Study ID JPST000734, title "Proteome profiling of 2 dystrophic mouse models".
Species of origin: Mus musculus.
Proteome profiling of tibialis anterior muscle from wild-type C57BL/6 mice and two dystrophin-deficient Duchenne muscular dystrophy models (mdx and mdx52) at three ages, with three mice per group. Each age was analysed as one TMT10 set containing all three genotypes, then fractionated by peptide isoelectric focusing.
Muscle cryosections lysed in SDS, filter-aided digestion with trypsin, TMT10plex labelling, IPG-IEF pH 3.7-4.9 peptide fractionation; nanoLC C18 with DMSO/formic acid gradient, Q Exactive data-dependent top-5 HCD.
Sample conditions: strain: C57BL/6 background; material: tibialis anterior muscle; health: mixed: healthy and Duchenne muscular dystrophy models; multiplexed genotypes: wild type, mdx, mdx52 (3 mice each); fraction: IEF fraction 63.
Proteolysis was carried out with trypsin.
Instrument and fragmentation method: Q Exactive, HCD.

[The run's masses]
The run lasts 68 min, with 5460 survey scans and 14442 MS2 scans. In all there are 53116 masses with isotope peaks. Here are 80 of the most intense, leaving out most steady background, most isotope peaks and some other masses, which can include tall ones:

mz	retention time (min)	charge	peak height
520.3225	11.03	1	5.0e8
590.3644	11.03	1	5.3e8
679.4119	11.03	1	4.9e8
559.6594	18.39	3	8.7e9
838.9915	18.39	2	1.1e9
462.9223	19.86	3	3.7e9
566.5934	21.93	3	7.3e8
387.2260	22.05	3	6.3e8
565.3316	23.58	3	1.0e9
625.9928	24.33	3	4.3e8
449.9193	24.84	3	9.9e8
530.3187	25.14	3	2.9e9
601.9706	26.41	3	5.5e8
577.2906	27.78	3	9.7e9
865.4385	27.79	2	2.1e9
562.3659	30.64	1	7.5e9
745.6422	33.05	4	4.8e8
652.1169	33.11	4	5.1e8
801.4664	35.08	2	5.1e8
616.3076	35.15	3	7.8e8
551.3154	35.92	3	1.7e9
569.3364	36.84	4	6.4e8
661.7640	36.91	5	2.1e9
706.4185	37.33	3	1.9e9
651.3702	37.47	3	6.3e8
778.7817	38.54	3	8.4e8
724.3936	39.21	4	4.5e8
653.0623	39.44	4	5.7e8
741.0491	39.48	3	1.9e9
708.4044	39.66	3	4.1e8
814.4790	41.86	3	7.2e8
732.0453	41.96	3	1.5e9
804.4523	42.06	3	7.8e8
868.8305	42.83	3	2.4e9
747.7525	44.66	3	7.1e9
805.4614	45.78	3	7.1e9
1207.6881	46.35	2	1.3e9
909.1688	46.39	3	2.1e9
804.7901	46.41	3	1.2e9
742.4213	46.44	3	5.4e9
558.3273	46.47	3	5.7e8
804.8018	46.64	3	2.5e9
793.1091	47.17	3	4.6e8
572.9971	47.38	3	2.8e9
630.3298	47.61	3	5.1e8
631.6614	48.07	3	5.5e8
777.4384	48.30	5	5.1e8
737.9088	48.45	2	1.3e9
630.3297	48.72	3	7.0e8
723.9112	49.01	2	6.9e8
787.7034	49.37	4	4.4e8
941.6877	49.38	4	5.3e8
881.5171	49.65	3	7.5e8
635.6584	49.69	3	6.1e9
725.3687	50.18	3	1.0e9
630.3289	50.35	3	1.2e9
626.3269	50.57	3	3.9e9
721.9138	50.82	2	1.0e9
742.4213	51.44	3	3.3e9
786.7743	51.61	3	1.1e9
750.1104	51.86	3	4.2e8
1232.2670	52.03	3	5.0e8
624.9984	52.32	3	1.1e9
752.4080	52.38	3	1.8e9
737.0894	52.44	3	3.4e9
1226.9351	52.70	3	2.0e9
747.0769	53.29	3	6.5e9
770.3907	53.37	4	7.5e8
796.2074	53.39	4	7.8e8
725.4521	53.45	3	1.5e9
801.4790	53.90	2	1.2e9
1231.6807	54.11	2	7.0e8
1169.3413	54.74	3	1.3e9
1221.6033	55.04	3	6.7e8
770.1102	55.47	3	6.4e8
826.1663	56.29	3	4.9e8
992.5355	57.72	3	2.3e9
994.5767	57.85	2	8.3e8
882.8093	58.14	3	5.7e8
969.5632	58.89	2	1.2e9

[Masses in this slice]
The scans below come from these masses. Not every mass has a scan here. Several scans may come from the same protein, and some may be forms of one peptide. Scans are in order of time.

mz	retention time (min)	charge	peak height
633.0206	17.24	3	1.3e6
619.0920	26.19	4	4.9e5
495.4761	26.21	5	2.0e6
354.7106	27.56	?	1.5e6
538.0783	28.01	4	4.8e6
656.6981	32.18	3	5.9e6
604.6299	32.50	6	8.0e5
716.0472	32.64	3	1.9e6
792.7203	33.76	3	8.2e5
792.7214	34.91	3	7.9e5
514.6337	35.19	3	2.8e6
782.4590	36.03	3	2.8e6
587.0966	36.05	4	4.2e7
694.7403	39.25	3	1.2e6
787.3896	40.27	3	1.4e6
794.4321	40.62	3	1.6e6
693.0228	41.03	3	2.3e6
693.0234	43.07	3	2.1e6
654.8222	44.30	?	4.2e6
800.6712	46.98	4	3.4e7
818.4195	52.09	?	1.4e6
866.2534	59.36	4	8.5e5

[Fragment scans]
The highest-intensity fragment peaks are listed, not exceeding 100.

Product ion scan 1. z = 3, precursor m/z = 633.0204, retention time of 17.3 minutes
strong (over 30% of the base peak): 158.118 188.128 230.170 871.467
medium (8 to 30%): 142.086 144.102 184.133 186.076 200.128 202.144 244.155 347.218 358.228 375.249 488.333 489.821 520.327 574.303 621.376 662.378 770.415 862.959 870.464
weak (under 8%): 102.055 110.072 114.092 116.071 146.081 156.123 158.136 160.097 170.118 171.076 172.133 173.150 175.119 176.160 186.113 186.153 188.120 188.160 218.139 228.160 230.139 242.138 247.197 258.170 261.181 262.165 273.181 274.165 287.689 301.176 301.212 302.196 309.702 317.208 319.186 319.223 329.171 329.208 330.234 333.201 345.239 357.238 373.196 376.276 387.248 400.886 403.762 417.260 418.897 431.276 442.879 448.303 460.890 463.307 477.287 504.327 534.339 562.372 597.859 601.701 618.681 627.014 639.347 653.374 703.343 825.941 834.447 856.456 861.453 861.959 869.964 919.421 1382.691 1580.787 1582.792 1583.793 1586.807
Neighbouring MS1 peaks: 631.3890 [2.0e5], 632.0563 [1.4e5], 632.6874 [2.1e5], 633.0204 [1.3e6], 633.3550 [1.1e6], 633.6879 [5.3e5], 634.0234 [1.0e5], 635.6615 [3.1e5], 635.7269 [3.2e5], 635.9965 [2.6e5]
Possible identities:
#1 [TMT6plex]-QTDESEK[TMT6plex]TGSK[TMT6plex] - 0.99
What each peak is: 102.055 immonium E | 230.170 whole tag | 330.234 a1+ | 358.228 b1+ | 376.276 y1+ | 463.307 y2+ | 489.821 y5++ | 520.327 y3+ | 574.303 b3+ | 597.859 y7++ | 621.376 y4+ | 627.014 precursor-H2O+++ | 653.374 y8-H2O++ | 662.378 y8++ | 703.343 b4+ | 770.415 y10++ | 919.421 b6+

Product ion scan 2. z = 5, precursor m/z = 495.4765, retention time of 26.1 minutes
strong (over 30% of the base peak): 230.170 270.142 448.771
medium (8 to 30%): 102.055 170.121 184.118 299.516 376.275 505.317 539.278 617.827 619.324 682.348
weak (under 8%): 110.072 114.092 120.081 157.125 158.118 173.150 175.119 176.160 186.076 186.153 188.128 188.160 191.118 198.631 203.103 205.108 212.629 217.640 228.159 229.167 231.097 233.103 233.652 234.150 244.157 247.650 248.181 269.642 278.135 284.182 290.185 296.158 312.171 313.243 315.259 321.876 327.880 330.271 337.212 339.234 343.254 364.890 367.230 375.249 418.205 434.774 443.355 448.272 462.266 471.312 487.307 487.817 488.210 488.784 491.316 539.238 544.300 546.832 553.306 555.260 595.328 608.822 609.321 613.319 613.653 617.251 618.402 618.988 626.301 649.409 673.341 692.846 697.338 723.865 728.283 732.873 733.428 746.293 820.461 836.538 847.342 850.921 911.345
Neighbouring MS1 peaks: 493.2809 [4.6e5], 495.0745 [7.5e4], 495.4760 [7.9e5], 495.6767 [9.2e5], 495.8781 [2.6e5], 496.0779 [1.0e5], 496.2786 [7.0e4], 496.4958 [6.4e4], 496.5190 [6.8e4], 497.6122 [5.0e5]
Possible identities:
#1 [TMT6plex]-HGDK[TMT6plex]LTEEERSDLEK[TMT6plex] - 0.99
What each peak is: 102.055 immonium E | 110.072 immonium H | 184.118 b1++ | 203.103 internal-TE-CO | 212.629 b2++ | 230.170 whole tag | 231.097 internal-TE | 244.157 y2-H2O++ | 270.142 b3++ | 299.516 b4+++ | 337.212 b5+++ | 339.234 a1+ | 367.230 b1+ | 376.275 y1+ | 448.771 b4++ | 487.307 y2-H2O+ | 488.210 internal-ERSD | 488.784 y6++ | 505.317 y2+ | 539.278 b3+ | 544.300 y7-H2O++ | 546.832 b6-H2O++ | 553.306 y7++ | 608.822 y8-H2O++ | 609.321 y8-H2O++ M+1 | 617.827 y8++ | 618.402 y3+ | 619.324 b12+++ | 673.341 y9-H2O++ | 682.348 y9++ | 723.865 y10-H2O++ | 732.873 y10++ | 733.428 y4+ | 820.461 y5+

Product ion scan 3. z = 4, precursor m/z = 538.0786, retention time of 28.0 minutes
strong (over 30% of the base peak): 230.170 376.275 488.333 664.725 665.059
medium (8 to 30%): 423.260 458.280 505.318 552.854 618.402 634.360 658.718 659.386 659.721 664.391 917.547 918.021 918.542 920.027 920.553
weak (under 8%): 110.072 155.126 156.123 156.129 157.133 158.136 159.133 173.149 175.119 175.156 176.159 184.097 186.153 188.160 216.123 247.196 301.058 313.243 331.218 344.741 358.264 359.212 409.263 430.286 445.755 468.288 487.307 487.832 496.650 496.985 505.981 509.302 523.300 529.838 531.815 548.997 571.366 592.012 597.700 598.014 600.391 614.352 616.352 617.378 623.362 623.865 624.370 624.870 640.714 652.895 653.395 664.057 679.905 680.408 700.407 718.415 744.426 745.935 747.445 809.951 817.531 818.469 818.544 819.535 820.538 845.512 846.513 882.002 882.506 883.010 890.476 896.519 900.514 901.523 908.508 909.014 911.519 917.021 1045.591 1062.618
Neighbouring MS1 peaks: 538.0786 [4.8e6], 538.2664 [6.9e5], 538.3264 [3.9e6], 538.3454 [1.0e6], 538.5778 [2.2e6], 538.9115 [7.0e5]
Possible identities:
#1 [TMT6plex]-EK[TMT6plex]EAEK[TMT6plex]LEEK[TMT6plex] - 0.99
What each peak is: 230.170 whole tag | 331.218 a1+ | 358.264 y1-H2O+ | 359.212 b1+ | 376.275 y1+ | 423.260 b3++ | 468.288 b6+++ | 487.307 y2-H2O+ | 505.318 y2+ | 505.981 b7+++ | 523.300 b5++ | 548.997 b8+++ | 552.854 y5++ | 592.012 b9+++ | 597.700 y9+++ | 616.352 y3-H2O+ | 617.378 y6++ | 634.360 y3+ | 652.895 y7++ | 653.395 y7++ M+1 | 747.445 y4+ | 845.512 b3+ | 1045.591 b5+

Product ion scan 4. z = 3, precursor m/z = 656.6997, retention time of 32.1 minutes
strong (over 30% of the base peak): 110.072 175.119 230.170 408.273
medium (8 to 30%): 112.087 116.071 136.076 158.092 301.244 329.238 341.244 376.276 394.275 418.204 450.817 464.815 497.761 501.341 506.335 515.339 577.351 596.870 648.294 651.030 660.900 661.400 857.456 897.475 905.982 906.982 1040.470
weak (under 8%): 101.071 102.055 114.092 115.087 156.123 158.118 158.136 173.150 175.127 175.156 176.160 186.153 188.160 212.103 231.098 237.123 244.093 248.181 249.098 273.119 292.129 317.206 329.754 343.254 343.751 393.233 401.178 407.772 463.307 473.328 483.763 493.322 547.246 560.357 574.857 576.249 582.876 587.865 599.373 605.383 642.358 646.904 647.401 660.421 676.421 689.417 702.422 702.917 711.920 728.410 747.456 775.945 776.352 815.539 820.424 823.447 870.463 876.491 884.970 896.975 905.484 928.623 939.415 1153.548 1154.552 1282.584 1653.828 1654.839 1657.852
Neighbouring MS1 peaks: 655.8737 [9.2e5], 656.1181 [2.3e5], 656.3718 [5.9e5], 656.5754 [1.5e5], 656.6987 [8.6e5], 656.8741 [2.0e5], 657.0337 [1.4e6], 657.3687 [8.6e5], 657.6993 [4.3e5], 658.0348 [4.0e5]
Possible identities: none found

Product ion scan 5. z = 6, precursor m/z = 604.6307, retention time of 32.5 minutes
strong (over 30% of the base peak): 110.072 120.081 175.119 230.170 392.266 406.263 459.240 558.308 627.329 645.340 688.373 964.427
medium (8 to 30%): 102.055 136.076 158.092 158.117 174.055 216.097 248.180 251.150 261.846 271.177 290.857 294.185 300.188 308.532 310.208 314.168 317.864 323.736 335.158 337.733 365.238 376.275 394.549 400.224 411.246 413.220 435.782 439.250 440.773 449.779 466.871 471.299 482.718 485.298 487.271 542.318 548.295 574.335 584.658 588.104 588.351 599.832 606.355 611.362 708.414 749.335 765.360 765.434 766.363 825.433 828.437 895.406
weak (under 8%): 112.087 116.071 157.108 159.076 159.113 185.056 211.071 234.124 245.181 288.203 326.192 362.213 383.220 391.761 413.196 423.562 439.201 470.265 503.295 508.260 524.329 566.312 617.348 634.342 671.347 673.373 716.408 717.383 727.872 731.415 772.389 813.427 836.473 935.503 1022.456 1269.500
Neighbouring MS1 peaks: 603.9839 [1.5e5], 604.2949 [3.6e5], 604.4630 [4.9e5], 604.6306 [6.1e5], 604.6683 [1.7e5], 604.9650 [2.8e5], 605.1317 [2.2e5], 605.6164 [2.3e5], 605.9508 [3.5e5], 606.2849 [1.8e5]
Possible identities:
#1 [TMT6plex]-K[TMT6plex]SHSANDSEEFFREDDSGADLHNATNLR with an M+2 precursor - 0.90
What each peak is: 102.055 immonium E | 110.072 immonium H | 112.087 immonium R-NH3 | 120.081 immonium F | 157.108 y1-H2O+ | 158.092 y1-NH3+ | 175.119 y1+ | 216.097 internal-SGA | 230.170 whole tag | 271.177 b3+++ | 288.203 y2+ | 300.188 b4+++ | 337.733 b2++ | 400.224 b7+++ | 406.263 b3++ | 413.220 y7++ | 440.773 b4-H2O++ | 449.779 b4++ | 485.298 b5++ | 503.295 y4+ | 542.318 b6++ | 574.335 y5+ | 599.832 b7++ | 634.342 b8-H2O++ | 671.347 y6-NH3+ | 688.373 y6+ | 772.389 b10++ | 825.433 y7+

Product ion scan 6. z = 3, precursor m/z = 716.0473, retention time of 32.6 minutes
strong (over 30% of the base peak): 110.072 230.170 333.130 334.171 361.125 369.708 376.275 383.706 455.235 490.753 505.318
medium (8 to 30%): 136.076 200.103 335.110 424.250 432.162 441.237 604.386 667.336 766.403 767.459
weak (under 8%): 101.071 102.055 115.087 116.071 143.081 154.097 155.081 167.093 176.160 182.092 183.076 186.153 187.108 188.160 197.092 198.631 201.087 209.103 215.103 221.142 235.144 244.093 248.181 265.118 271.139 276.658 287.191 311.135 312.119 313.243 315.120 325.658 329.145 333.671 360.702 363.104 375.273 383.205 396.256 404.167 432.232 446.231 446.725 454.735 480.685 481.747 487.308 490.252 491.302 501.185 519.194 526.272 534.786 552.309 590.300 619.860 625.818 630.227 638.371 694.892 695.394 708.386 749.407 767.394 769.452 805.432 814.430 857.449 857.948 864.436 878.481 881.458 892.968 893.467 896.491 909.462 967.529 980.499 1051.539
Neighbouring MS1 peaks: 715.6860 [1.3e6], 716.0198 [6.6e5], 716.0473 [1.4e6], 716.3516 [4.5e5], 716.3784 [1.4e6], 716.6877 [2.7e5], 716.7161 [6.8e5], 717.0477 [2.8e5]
Possible identities:
#1 [TMT6plex]-GHQDVE[Methyl]AAQAEYVEK[TMT6plex] - 0.90
What each peak is: 101.071 immonium Q | 102.055 immonium E | 110.072 immonium H | 115.087 internal-AA-CO | 136.076 immonium Y | 143.081 internal-AA | 183.076 internal-AE-H2O | 187.108 internal-DV-CO | 200.103 internal-AQ | 201.087 internal-AE | 215.103 internal-DV | 230.170 whole tag | 244.093 internal-QD | 271.139 internal-AAQ | 276.658 b3++ | 287.191 b1+ | 311.135 internal-QAE-H2O | 325.658 b4-NH3++ | 329.145 internal-QAE | 334.171 b4++ | 376.275 y1+ | 383.706 b5++ | 396.256 a2+ | 424.250 b2+ | 446.231 b6-H2O++ | 446.725 b6-NH3++ | 455.235 b6++ | 481.747 b7-H2O++ | 487.308 y2-H2O+ | 490.753 b7++ | 505.318 y2+ | 526.272 b8++ | 552.309 b3+ | 590.300 b9++ | 604.386 y3+ | 625.818 b10++ | 667.336 b4+ | 766.403 b5+ | 878.481 y5-H2O+ | 896.491 y5+ | 909.462 b6+ | 967.529 y6+ | 980.499 b7+ | 1051.539 b8+

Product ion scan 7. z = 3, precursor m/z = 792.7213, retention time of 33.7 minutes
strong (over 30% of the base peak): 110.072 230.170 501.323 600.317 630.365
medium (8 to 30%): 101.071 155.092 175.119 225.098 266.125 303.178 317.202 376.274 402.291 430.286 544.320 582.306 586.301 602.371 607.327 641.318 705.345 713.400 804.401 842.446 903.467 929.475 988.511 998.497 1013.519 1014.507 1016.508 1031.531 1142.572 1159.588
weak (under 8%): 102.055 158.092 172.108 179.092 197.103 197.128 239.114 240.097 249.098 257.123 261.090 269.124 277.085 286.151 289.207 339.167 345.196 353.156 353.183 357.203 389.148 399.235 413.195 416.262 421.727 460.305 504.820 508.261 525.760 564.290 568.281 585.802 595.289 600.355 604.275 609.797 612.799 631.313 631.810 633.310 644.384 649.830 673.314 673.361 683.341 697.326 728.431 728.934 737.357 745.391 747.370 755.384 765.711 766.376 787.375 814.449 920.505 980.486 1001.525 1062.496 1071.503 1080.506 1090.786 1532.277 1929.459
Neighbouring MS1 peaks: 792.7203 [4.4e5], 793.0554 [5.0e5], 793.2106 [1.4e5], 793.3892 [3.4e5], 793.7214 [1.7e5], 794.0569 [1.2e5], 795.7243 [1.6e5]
Possible identities:
#1 [TMT6plex]-SLAEM[Oxidation]ESSHQQVMEQLQR - 0.99
What each peak is: 101.071 immonium Q | 102.055 immonium E | 110.072 immonium H | 158.092 y1-NH3+ | 175.119 y1+ | 197.103 internal-SH-CO | 225.098 internal-SH | 230.170 whole tag | 257.123 internal-QQ | 261.090 internal-ME | 266.125 internal-HQ | 277.085 internal-EM[Oxidation] | 286.151 y2-NH3+ | 289.207 a1+ | 303.178 y2+ | 317.202 b1+ | 353.156 internal-SHQ | 389.148 internal-MEQ | 399.235 y3-NH3+ | 402.291 a2+ | 416.262 y3+ | 430.286 b2+ | 501.323 b3+ | 544.320 y4+ | 602.371 a4+ | 630.365 b4+ | 673.314 b10++ | 673.361 y5+ | 683.341 y11-H2O++ | 713.400 b5-CH4SO+ | 787.375 y6-NH3+ | 804.401 y6+ | 842.446 b6-CH4SO+ | 903.467 y7+ | 929.475 b7-CH4SO+ | 1013.519 y8-H2O+ | 1014.507 y8-NH3+ | 1016.508 b8-CH4SO+ | 1031.531 y8+ | 1062.496 b8-H2O+ | 1080.506 b8+ | 1159.588 y9+

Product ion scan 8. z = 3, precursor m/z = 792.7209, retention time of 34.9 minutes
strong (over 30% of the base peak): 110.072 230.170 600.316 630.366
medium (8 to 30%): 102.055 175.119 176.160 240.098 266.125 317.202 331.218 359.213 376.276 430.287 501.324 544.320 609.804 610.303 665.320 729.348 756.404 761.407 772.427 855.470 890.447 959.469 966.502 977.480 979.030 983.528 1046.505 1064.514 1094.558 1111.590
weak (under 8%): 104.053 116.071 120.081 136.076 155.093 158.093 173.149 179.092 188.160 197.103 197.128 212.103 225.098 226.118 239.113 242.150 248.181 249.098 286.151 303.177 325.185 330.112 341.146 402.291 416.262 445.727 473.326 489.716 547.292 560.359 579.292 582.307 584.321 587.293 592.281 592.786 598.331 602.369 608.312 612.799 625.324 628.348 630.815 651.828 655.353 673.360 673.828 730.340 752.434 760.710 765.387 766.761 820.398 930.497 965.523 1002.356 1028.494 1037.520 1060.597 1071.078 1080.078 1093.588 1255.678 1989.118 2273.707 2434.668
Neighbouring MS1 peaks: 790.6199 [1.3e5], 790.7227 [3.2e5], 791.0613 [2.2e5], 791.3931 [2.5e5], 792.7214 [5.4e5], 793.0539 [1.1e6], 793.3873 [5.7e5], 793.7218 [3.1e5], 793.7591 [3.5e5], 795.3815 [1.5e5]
Same precursor as scan 7. A modification may sit on another residue here, which would move the fragments between the two sites. Recurring here: scan 7's b2+, b3+, b4+, y1+, y2+, y3+, y4+ and y5+.
Possible identities:
#1 [TMT6plex]-SLAEMESSHQQVM[Oxidation]EQLQR - 0.99
What each peak is: 102.055 immonium E | 104.053 immonium M | 110.072 immonium H | 158.093 y1-NH3+ | 175.119 y1+ | 197.103 internal-SH-CO | 225.098 internal-SH | 230.170 whole tag | 242.150 internal-QL | 266.125 internal-HQ | 286.151 y2-NH3+ | 303.177 y2+ | 317.202 b1+ | 402.291 a2+ | 416.262 y3+ | 430.287 b2+ | 473.326 a3+ | 501.324 b3+ | 544.320 y4+ | 579.292 y9-H2O++ | 592.281 b9-H2O++ | 592.786 b9-H2O++ M+1 | 602.369 a4+ | 630.366 b4+ | 655.353 y5-H2O+ | 665.320 b10++ | 673.360 y5+ | 729.348 b11++ | 756.404 y6-CH4SO+ | 761.407 b5+ | 820.398 y6+ | 855.470 y7-CH4SO+ | 890.447 b6+ | 959.469 b7-H2O+ | 977.480 b7+ | 983.528 y8-CH4SO+ | 1028.494 b16-H2O++ | 1046.505 b8-H2O+ | 1064.514 b8+ | 1111.590 y9-CH4SO+

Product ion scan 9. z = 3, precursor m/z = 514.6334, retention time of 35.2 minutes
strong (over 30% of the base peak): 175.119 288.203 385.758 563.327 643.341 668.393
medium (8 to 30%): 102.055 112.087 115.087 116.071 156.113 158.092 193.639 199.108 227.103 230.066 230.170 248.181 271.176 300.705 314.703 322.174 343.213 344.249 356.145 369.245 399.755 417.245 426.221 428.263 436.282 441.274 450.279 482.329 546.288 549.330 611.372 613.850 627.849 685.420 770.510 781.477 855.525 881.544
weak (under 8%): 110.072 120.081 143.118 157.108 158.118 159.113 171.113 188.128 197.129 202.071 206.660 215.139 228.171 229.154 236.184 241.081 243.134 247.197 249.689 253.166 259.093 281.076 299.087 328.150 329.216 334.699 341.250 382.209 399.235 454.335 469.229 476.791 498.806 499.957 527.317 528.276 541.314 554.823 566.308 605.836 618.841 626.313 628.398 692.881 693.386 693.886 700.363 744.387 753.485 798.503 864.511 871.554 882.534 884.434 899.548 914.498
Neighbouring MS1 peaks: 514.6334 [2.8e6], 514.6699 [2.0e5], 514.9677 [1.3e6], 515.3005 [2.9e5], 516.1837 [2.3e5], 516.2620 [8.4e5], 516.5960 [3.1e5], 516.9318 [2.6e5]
Possible identities:
#1 [TMT6plex]-RIEGLTPEEIR - 0.99
What each peak is: 102.055 immonium E | 112.087 immonium R-NH3 | 143.118 internal-GL-CO | 157.108 y1-H2O+ | 158.092 y1-NH3+ | 171.113 internal-GL | 175.119 y1+ | 193.639 b1++ | 197.129 internal-LT-H2O | 199.108 internal-TP | 215.139 internal-LT | 227.103 internal-PE | 230.170 whole tag | 241.081 internal-EE-H2O | 243.134 internal-IE | 259.093 internal-EE | 271.176 y2-NH3+ | 288.203 y2+ | 314.703 b3++ | 322.174 y5++ | 328.150 internal-TPE | 334.699 b4-NH3++ | 343.213 b4++ | 356.145 internal-PEE | 399.235 y3-H2O+ | 399.755 b5++ | 417.245 y3+ | 441.274 b6-H2O++ | 450.279 b6++ | 469.229 internal-PEEI | 482.329 b2-NH3+ | 498.806 b7++ | 528.276 y4-H2O+ | 546.288 y4+ | 563.327 b8++ | 611.372 b3-NH3+ | 618.841 b9-H2O++ | 626.313 y5-NH3+ | 627.849 b9++ | 628.398 b3+ | 643.341 y5+ | 668.393 b4-NH3+ | 685.420 b4+ | 744.387 y6+ | 770.510 a5+ | 781.477 b5-NH3+ | 798.503 b5+ | 871.554 a6+ | 881.544 b6-H2O+ | 899.548 b6+ | 914.498 y8+

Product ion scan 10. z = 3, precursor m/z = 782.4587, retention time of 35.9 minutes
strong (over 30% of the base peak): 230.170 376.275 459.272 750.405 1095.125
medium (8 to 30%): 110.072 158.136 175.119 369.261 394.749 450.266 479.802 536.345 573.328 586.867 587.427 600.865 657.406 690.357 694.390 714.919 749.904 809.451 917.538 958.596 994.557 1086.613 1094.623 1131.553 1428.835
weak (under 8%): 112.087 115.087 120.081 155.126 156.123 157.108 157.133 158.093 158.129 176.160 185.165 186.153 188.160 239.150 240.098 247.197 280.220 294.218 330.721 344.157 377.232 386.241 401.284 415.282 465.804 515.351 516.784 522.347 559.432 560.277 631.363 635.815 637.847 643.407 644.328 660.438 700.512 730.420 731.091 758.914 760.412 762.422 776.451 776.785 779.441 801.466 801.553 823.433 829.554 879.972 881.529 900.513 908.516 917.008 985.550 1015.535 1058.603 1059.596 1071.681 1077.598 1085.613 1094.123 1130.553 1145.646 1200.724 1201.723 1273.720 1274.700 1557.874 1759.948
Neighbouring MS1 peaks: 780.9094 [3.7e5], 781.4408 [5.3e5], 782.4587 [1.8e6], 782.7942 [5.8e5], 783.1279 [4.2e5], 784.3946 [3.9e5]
Possible identities:
#1 [TMT6plex]-K[TMT6plex]LEELELDEQQRK[TMT6plex] - 0.99
What each peak is: 112.087 immonium R-NH3 | 230.170 whole tag | 294.218 b1++ | 330.721 y3++ | 376.275 y1+ | 386.241 y4-NH3++ | 394.749 y4++ | 415.282 b3++ | 450.266 y5-H2O++ | 459.272 y5++ | 479.802 b4++ | 515.351 y2-NH3+ | 516.784 y6++ | 536.345 b5++ | 559.432 a1+ | 573.328 y7++ | 587.427 b1+ | 600.865 b6++ | 637.847 y8++ | 643.407 y3-NH3+ | 657.406 b7++ | 660.438 y3+ | 694.390 y9++ | 700.512 b2+ | 714.919 b8++ | 749.904 y10-H2O++ | 750.405 y10-NH3++ | 758.914 y10++ | 776.451 precursor-H2O+++ | 776.785 precursor-NH3+++ | 779.441 b9++ | 801.553 a3+ | 823.433 y11++ | 829.554 b3+ | 879.972 y12++ | 900.513 y5-NH3+ | 917.538 y5+ | 958.596 b4+ | 985.550 b12++ | 1015.535 y6-NH3+ | 1071.681 b5+ | 1145.646 y7+ | 1200.724 b6+ | 1201.723 b6+ M+1 | 1274.700 y8+ | 1428.835 b8+ | 1557.874 b9+

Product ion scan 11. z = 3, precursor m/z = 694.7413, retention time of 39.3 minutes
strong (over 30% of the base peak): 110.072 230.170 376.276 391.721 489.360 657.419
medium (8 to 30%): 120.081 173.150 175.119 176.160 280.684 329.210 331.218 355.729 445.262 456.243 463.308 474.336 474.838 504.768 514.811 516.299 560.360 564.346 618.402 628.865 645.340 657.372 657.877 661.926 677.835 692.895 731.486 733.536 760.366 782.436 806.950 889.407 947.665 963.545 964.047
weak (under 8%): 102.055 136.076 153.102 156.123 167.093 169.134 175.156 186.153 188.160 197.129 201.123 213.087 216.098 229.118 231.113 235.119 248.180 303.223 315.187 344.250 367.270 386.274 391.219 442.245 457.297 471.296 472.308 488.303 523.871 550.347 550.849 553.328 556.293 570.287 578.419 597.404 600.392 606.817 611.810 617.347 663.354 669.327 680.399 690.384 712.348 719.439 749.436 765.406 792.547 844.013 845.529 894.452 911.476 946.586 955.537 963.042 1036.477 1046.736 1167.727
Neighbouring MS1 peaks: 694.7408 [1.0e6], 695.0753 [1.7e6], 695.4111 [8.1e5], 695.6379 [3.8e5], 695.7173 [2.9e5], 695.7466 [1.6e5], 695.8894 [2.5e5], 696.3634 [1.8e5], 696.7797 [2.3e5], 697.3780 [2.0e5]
Possible identities:
#1 [TMT6plex]-TNAEN[Deamidated]EFVTIK[TMT6plex]K[TMT6plex] - 0.99
What each peak is: 102.055 immonium E | 120.081 immonium F | 230.170 whole tag | 303.223 a1+ | 331.218 b1+ | 367.270 y2++ | 376.276 y1+ | 445.262 b2+ | 474.336 y4++ | 474.838 y4++ M+1 | 488.303 a3+ | 516.299 b3+ | 523.871 y5++ | 597.404 y6++ | 617.347 a4+ | 645.340 b4+ | 661.926 y7++ | 719.439 y8++ | 733.536 y2+ | 760.366 b5+ | 889.407 b6+ | 947.665 y4+ | 1036.477 b7+ | 1046.736 y5+

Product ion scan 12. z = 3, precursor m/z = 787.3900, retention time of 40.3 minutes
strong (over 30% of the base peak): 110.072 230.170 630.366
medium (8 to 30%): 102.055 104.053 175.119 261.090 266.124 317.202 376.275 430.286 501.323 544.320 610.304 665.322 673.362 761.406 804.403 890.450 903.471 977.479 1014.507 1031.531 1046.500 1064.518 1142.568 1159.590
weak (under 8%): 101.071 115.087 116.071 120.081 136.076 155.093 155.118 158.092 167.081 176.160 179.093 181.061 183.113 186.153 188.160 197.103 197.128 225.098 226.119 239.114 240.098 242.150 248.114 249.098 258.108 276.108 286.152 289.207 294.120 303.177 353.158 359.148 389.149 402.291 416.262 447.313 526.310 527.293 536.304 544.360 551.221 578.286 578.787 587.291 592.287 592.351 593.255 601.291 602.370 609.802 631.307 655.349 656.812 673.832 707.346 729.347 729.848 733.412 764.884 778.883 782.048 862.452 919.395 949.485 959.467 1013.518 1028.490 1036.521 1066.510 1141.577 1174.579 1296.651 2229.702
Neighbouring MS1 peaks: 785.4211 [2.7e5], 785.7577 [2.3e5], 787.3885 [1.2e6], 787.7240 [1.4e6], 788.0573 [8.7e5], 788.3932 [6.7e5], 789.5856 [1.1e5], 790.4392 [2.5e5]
Relative to scan 8, the neutral mass is about 15.99 Da lighter. Recurring here: scan 8's b8+, b10++, b11++, y1+, y2+, y3+, y4+ and y5+. Shifted by that mass: scan 8's y6+ to 804.403.
Possible identities:
#1 [TMT6plex]-SLAEMESSHQQVMEQLQR - 0.99
What each peak is: 101.071 immonium Q | 102.055 immonium E | 104.053 immonium M | 110.072 immonium H | 158.092 y1-NH3+ | 175.119 y1+ | 197.103 internal-SH-CO | 225.098 internal-SH | 230.170 whole tag | 240.098 internal-EQ-H2O | 242.150 internal-QL | 258.108 internal-EQ | 261.090 internal-EM | 266.124 internal-HQ | 286.152 y2-NH3+ | 289.207 a1+ | 303.177 y2+ | 317.202 b1+ | 353.158 internal-SHQ | 389.149 internal-MEQ | 402.291 a2+ | 416.262 y3+ | 430.286 b2+ | 501.323 b3+ | 526.310 y4-H2O+ | 527.293 y4-NH3+ | 544.320 y4+ | 592.287 b9-H2O++ | 601.291 b9++ | 602.370 a4+ | 630.366 b4+ | 655.349 y5-H2O+ | 656.812 b10-NH3++ | 665.322 b10++ | 673.362 y5+ | 729.347 b11++ | 729.848 b11++ M+1 | 733.412 a5+ | 761.406 b5+ | 778.883 b12++ | 804.403 y6+ | 862.452 a6+ | 890.450 b6+ | 903.471 y7+ | 949.485 a7+ | 959.467 b7-H2O+ | 977.479 b7+ | 1013.518 y8-H2O+ | 1014.507 y8-NH3+ | 1031.531 y8+ | 1036.521 a8+ | 1046.500 b8-H2O+ | 1064.518 b8+ | 1141.577 y9-H2O+ | 1142.568 y9-NH3+ | 1159.590 y9+ | 1296.651 y10+

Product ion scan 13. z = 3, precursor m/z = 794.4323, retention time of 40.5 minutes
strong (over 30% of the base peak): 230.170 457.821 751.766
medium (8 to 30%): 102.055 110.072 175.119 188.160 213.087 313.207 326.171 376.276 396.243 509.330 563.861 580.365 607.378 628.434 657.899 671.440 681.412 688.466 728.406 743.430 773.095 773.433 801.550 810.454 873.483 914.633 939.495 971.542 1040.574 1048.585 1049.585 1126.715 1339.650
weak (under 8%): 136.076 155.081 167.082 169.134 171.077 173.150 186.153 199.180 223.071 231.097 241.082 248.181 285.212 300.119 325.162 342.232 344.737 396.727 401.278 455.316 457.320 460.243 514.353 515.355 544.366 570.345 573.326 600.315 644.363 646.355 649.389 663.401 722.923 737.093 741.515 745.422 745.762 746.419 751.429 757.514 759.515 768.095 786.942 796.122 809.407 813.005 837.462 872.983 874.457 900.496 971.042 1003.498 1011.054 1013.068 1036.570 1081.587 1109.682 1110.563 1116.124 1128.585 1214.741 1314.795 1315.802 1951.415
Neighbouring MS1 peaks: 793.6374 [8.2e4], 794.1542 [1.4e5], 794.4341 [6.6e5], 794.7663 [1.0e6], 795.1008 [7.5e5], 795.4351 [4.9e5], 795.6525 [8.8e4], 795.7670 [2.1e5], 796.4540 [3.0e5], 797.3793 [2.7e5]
Possible identities:
#1 [TMT6plex]-M[Oxidation]M[Oxidation]LATEETSPDLIGVK[TMT6plex]R - 0.99
What each peak is: 102.055 immonium E | 175.119 y1+ | 230.170 whole tag | 300.119 internal-SPD | 326.171 internal-PDL | 344.737 y4++ | 401.278 y5++ | 457.821 y6++ | 460.243 b2-CH4SO+ | 514.353 internal-GVK[TMT6plex] | 515.355 y2-NH3+ | 563.861 y8++ | 573.326 b3-CH4SO+ | 607.378 y9++ | 644.363 b4-CH4SO+ | 649.389 y10-NH3++ | 657.899 y10++ | 671.440 y4-NH3+ | 688.466 y4+ | 773.095 precursor-CH4SO+++ | 773.433 precursor-CH4SO+++ M+1 | 786.942 y12++ | 801.550 y5+ | 809.407 b5+ | 837.462 y13++ | 872.983 y14++ | 873.483 y14++ M+1 | 874.457 b6-CH4SO+ | 914.633 y6+ | 1003.498 b7-CH4SO+ | 1109.682 y8-NH3+ | 1126.715 y8+ | 1314.795 y10+ | 1315.802 y10+ M+1

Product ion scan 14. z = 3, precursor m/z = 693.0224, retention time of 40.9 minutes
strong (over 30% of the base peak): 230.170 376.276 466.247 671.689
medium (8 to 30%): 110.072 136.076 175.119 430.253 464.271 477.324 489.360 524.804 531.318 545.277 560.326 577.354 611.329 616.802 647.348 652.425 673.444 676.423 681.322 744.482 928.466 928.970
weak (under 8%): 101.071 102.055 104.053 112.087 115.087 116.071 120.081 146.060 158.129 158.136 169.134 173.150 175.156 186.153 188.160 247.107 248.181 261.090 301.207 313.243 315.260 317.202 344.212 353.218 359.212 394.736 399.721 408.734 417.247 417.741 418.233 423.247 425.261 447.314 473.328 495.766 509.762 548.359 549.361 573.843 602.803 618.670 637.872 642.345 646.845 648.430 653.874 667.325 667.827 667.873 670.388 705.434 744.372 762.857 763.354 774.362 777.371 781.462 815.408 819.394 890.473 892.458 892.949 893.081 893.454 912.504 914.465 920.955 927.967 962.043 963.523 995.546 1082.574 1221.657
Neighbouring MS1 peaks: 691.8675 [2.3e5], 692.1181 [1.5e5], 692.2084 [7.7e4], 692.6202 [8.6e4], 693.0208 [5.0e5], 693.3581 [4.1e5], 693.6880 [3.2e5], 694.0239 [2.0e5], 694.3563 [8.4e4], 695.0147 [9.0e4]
Possible identities:
#1 [TMT6plex]-GMLREDSM[Oxidation]MEYLK[TMT6plex] - 0.85
#2 [TMT6plex]-GMLREDSMM[Oxidation]EYLK[TMT6plex] - 0.10
Positional isomers that this scan does not fully resolve.
What each peak is (first sequence): 102.055 immonium E | 104.053 immonium M | 112.087 immonium R-NH3 | 136.076 immonium Y | 230.170 whole tag | 344.212 b4++ | 376.276 y1+ | 399.721 b5-H2O++ | 408.734 b5++ | 418.233 b2+ | 466.247 b6++ | 489.360 y2+ | 509.762 b7++ | 531.318 b3+ | 652.425 y3+ | 670.388 b4-NH3+ | 671.689 precursor-CH4SO+++ | 781.462 y4+ | 912.504 y5+ | 914.465 b6-NH3+ | 995.546 y6-CH4SO+ | 1082.574 y7-CH4SO+

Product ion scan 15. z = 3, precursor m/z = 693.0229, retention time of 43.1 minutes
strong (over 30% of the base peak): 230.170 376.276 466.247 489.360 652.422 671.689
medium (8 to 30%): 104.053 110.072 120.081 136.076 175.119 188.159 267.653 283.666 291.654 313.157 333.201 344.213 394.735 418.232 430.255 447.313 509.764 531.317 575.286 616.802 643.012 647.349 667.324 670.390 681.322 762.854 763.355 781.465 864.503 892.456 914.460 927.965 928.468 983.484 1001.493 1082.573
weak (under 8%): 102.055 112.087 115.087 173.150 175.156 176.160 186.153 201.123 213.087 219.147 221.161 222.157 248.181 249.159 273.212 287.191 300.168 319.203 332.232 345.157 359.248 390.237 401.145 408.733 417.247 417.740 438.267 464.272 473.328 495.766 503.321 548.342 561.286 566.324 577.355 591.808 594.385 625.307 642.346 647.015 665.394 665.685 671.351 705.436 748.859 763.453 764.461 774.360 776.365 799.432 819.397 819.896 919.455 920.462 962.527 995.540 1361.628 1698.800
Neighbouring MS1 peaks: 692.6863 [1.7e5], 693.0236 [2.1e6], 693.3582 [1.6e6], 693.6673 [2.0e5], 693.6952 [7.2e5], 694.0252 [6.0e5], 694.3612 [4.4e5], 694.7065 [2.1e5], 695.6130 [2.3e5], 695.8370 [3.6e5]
The same precursor as scan 14, but 2 min later. A modification may sit on another residue here, which would move the fragments between the two sites. Shared peaks include that scan's b4++, b5++, b6++, b7++, y1+, y2+, y3+ and y4+.
Possible identities:
#1 [TMT6plex]-GMLREDSMM[Oxidation]EYLK[TMT6plex] - 0.90
#2 [TMT6plex]-GMLREDSM[Oxidation]MEYLK[TMT6plex] - 0.10
Positional isomers that this scan does not fully resolve.
What each peak is (first sequence): 102.055 immonium E | 104.053 immonium M | 112.087 immonium R-NH3 | 136.076 immonium Y | 230.170 whole tag | 287.191 b1+ | 344.213 b4++ | 359.248 y1-NH3+ | 376.276 y1+ | 390.237 a2+ | 408.733 b5++ | 418.232 b2+ | 466.247 b6++ | 489.360 y2+ | 503.321 a3+ | 509.764 b7++ | 531.317 b3+ | 575.286 b8++ | 652.422 y3+ | 670.390 b4-NH3+ | 671.689 precursor-CH4SO+++ | 763.453 y4-H2O+ | 781.465 y4+ | 799.432 b5-NH3+ | 864.503 y5-CH4SO+ | 914.460 b6-NH3+ | 995.540 y6-CH4SO+ | 1001.493 b7-NH3+ | 1082.573 y7-CH4SO+

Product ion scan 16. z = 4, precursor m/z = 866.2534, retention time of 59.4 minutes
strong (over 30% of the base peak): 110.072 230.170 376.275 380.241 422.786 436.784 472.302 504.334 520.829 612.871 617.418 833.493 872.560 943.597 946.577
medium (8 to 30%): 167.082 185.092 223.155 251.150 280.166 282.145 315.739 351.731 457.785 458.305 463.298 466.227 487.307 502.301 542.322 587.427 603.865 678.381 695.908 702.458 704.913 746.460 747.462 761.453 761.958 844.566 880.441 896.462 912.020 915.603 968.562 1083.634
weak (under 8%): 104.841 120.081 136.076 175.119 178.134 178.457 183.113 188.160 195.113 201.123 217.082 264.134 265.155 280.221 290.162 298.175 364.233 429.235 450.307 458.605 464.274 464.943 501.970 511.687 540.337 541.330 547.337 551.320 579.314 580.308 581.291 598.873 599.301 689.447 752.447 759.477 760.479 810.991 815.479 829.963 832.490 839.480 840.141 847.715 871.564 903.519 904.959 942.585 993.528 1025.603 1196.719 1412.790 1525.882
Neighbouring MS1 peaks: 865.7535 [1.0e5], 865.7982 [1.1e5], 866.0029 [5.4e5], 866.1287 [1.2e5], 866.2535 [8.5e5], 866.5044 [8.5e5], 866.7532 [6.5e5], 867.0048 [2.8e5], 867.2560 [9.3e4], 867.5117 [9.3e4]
Possible identities:
#1 [TMT6plex]-K[TMT6plex]DGLAPPSPSLVSDLLSELHISEIQK[TMT6plex] with an M+1 precursor - 0.99
What each peak is: 110.072 immonium H | 167.082 internal-PS-H2O | 183.113 internal-SL-H2O | 185.092 internal-PS | 195.113 internal-PP | 201.123 internal-SL | 217.082 internal-SE | 223.155 internal-LH-CO | 230.170 whole tag | 251.150 internal-LH | 264.134 internal-PPS-H2O | 280.166 internal-PSL-H2O | 282.145 internal-PPS | 298.175 internal-PSL | 351.731 b2++ | 364.233 internal-LHI | 376.275 y1+ | 380.241 b3++ | 429.235 internal-SDLL | 436.784 b4++ | 463.298 b5-H2O++ | 466.227 internal-PPSPS | 472.302 b5++ | 487.307 y2-NH3+ | 504.334 y2+ | 520.829 b6++ | 542.322 y7++ | 579.314 internal-PPSPSL | 587.427 b1+ | 599.301 internal-PSLVSD | 603.865 b8-H2O++ | 612.871 b8++ | 617.418 y3+ | 695.908 b10-H2O++ | 702.458 b2+ | 704.913 b10++ | 746.460 y4+ | 747.462 y4+ M+1 | 752.447 b11-H2O++ | 759.477 b3+ | 760.479 b3+ M+1 | 761.453 b11++ | 761.958 b11++ M+1 | 810.991 b12++ | 815.479 y5-H2O+ | 833.493 y5+ | 840.141 y21+++ | 844.566 a4+ | 872.560 b4+ | 912.020 b14++ | 915.603 a5+ | 943.597 b5+ | 946.577 y6+ | 968.562 b15++ | 1083.634 y7+ | 1196.719 y8+ | 1412.790 y10+ | 1525.882 y11+

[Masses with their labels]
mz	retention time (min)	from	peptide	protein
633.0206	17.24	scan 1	[TMT6plex]-QTDESEK[TMT6plex]TGSK[TMT6plex]	Dst
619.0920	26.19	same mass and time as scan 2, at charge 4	[TMT6plex]-HGDK[TMT6plex]LTEEERSDLEK[TMT6plex]	Dst
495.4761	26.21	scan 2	[TMT6plex]-HGDK[TMT6plex]LTEEERSDLEK[TMT6plex]	Dst
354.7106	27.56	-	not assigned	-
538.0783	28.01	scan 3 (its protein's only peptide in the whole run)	[TMT6plex]-EK[TMT6plex]EAEK[TMT6plex]LEEK[TMT6plex]	Uncharacterized protein C4orf54 homolog (E0CYV9) (rests on one peptide)
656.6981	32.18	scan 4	not assigned	-
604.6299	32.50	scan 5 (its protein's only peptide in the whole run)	[TMT6plex]-K[TMT6plex]SHSANDSEEFFREDDSGADLHNATNLR with an M+2 precursor	Uncharacterized protein KIAA0930 homolog (Q3UE31) (rests on one peptide)
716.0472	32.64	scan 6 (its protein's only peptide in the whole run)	[TMT6plex]-GHQDVE[Methyl]AAQAEYVEK[TMT6plex]	Pccb (rests on one peptide)
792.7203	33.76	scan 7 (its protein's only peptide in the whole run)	[TMT6plex]-SLAEM[Oxidation]ESSHQQVMEQLQR	Triobp (rests on one peptide)
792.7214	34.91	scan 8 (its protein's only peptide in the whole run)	[TMT6plex]-SLAEMESSHQQVM[Oxidation]EQLQR	Triobp (rests on one peptide)
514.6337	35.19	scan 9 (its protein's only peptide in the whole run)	[TMT6plex]-RIEGLTPEEIR	Katna1 (rests on one peptide)
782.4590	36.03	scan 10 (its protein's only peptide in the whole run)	[TMT6plex]-K[TMT6plex]LEELELDEQQRK[TMT6plex]	Map2k1 (rests on one peptide)
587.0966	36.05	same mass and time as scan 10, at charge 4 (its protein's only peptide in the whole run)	[TMT6plex]-K[TMT6plex]LEELELDEQQRK[TMT6plex]	Map2k1 (rests on one peptide)
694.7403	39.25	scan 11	[TMT6plex]-TNAEN[Deamidated]EFVTIK[TMT6plex]K[TMT6plex]	KRT1 of Homo sapiens (or a close relative), a contaminant
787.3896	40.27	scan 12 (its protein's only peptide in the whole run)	[TMT6plex]-SLAEMESSHQQVMEQLQR	Triobp (rests on one peptide)
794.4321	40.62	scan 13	[TMT6plex]-M[Oxidation]M[Oxidation]LATEETSPDLIGVK[TMT6plex]R	Dst
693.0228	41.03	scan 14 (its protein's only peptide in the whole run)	[TMT6plex]-GMLREDSM[Oxidation]MEYLK[TMT6plex] (site uncertain)	Rdx (rests on one peptide)
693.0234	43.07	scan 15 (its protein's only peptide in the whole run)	[TMT6plex]-GMLREDSMM[Oxidation]EYLK[TMT6plex] (site uncertain)	Rdx (rests on one peptide)
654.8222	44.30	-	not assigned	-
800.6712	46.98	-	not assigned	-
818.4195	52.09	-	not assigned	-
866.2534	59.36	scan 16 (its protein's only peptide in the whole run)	[TMT6plex]-K[TMT6plex]DGLAPPSPSLVSDLLSELHISEIQK[TMT6plex] with an M+1 precursor	Bicd2 (rests on one peptide)

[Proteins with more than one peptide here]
- Scans 1, 2 and 13: 3 peptides of Dystonin (Dst, Q91ZU6). These scans cover residues 1501-1515, 2310-2320 and 5168-5184 of its 7393 residues.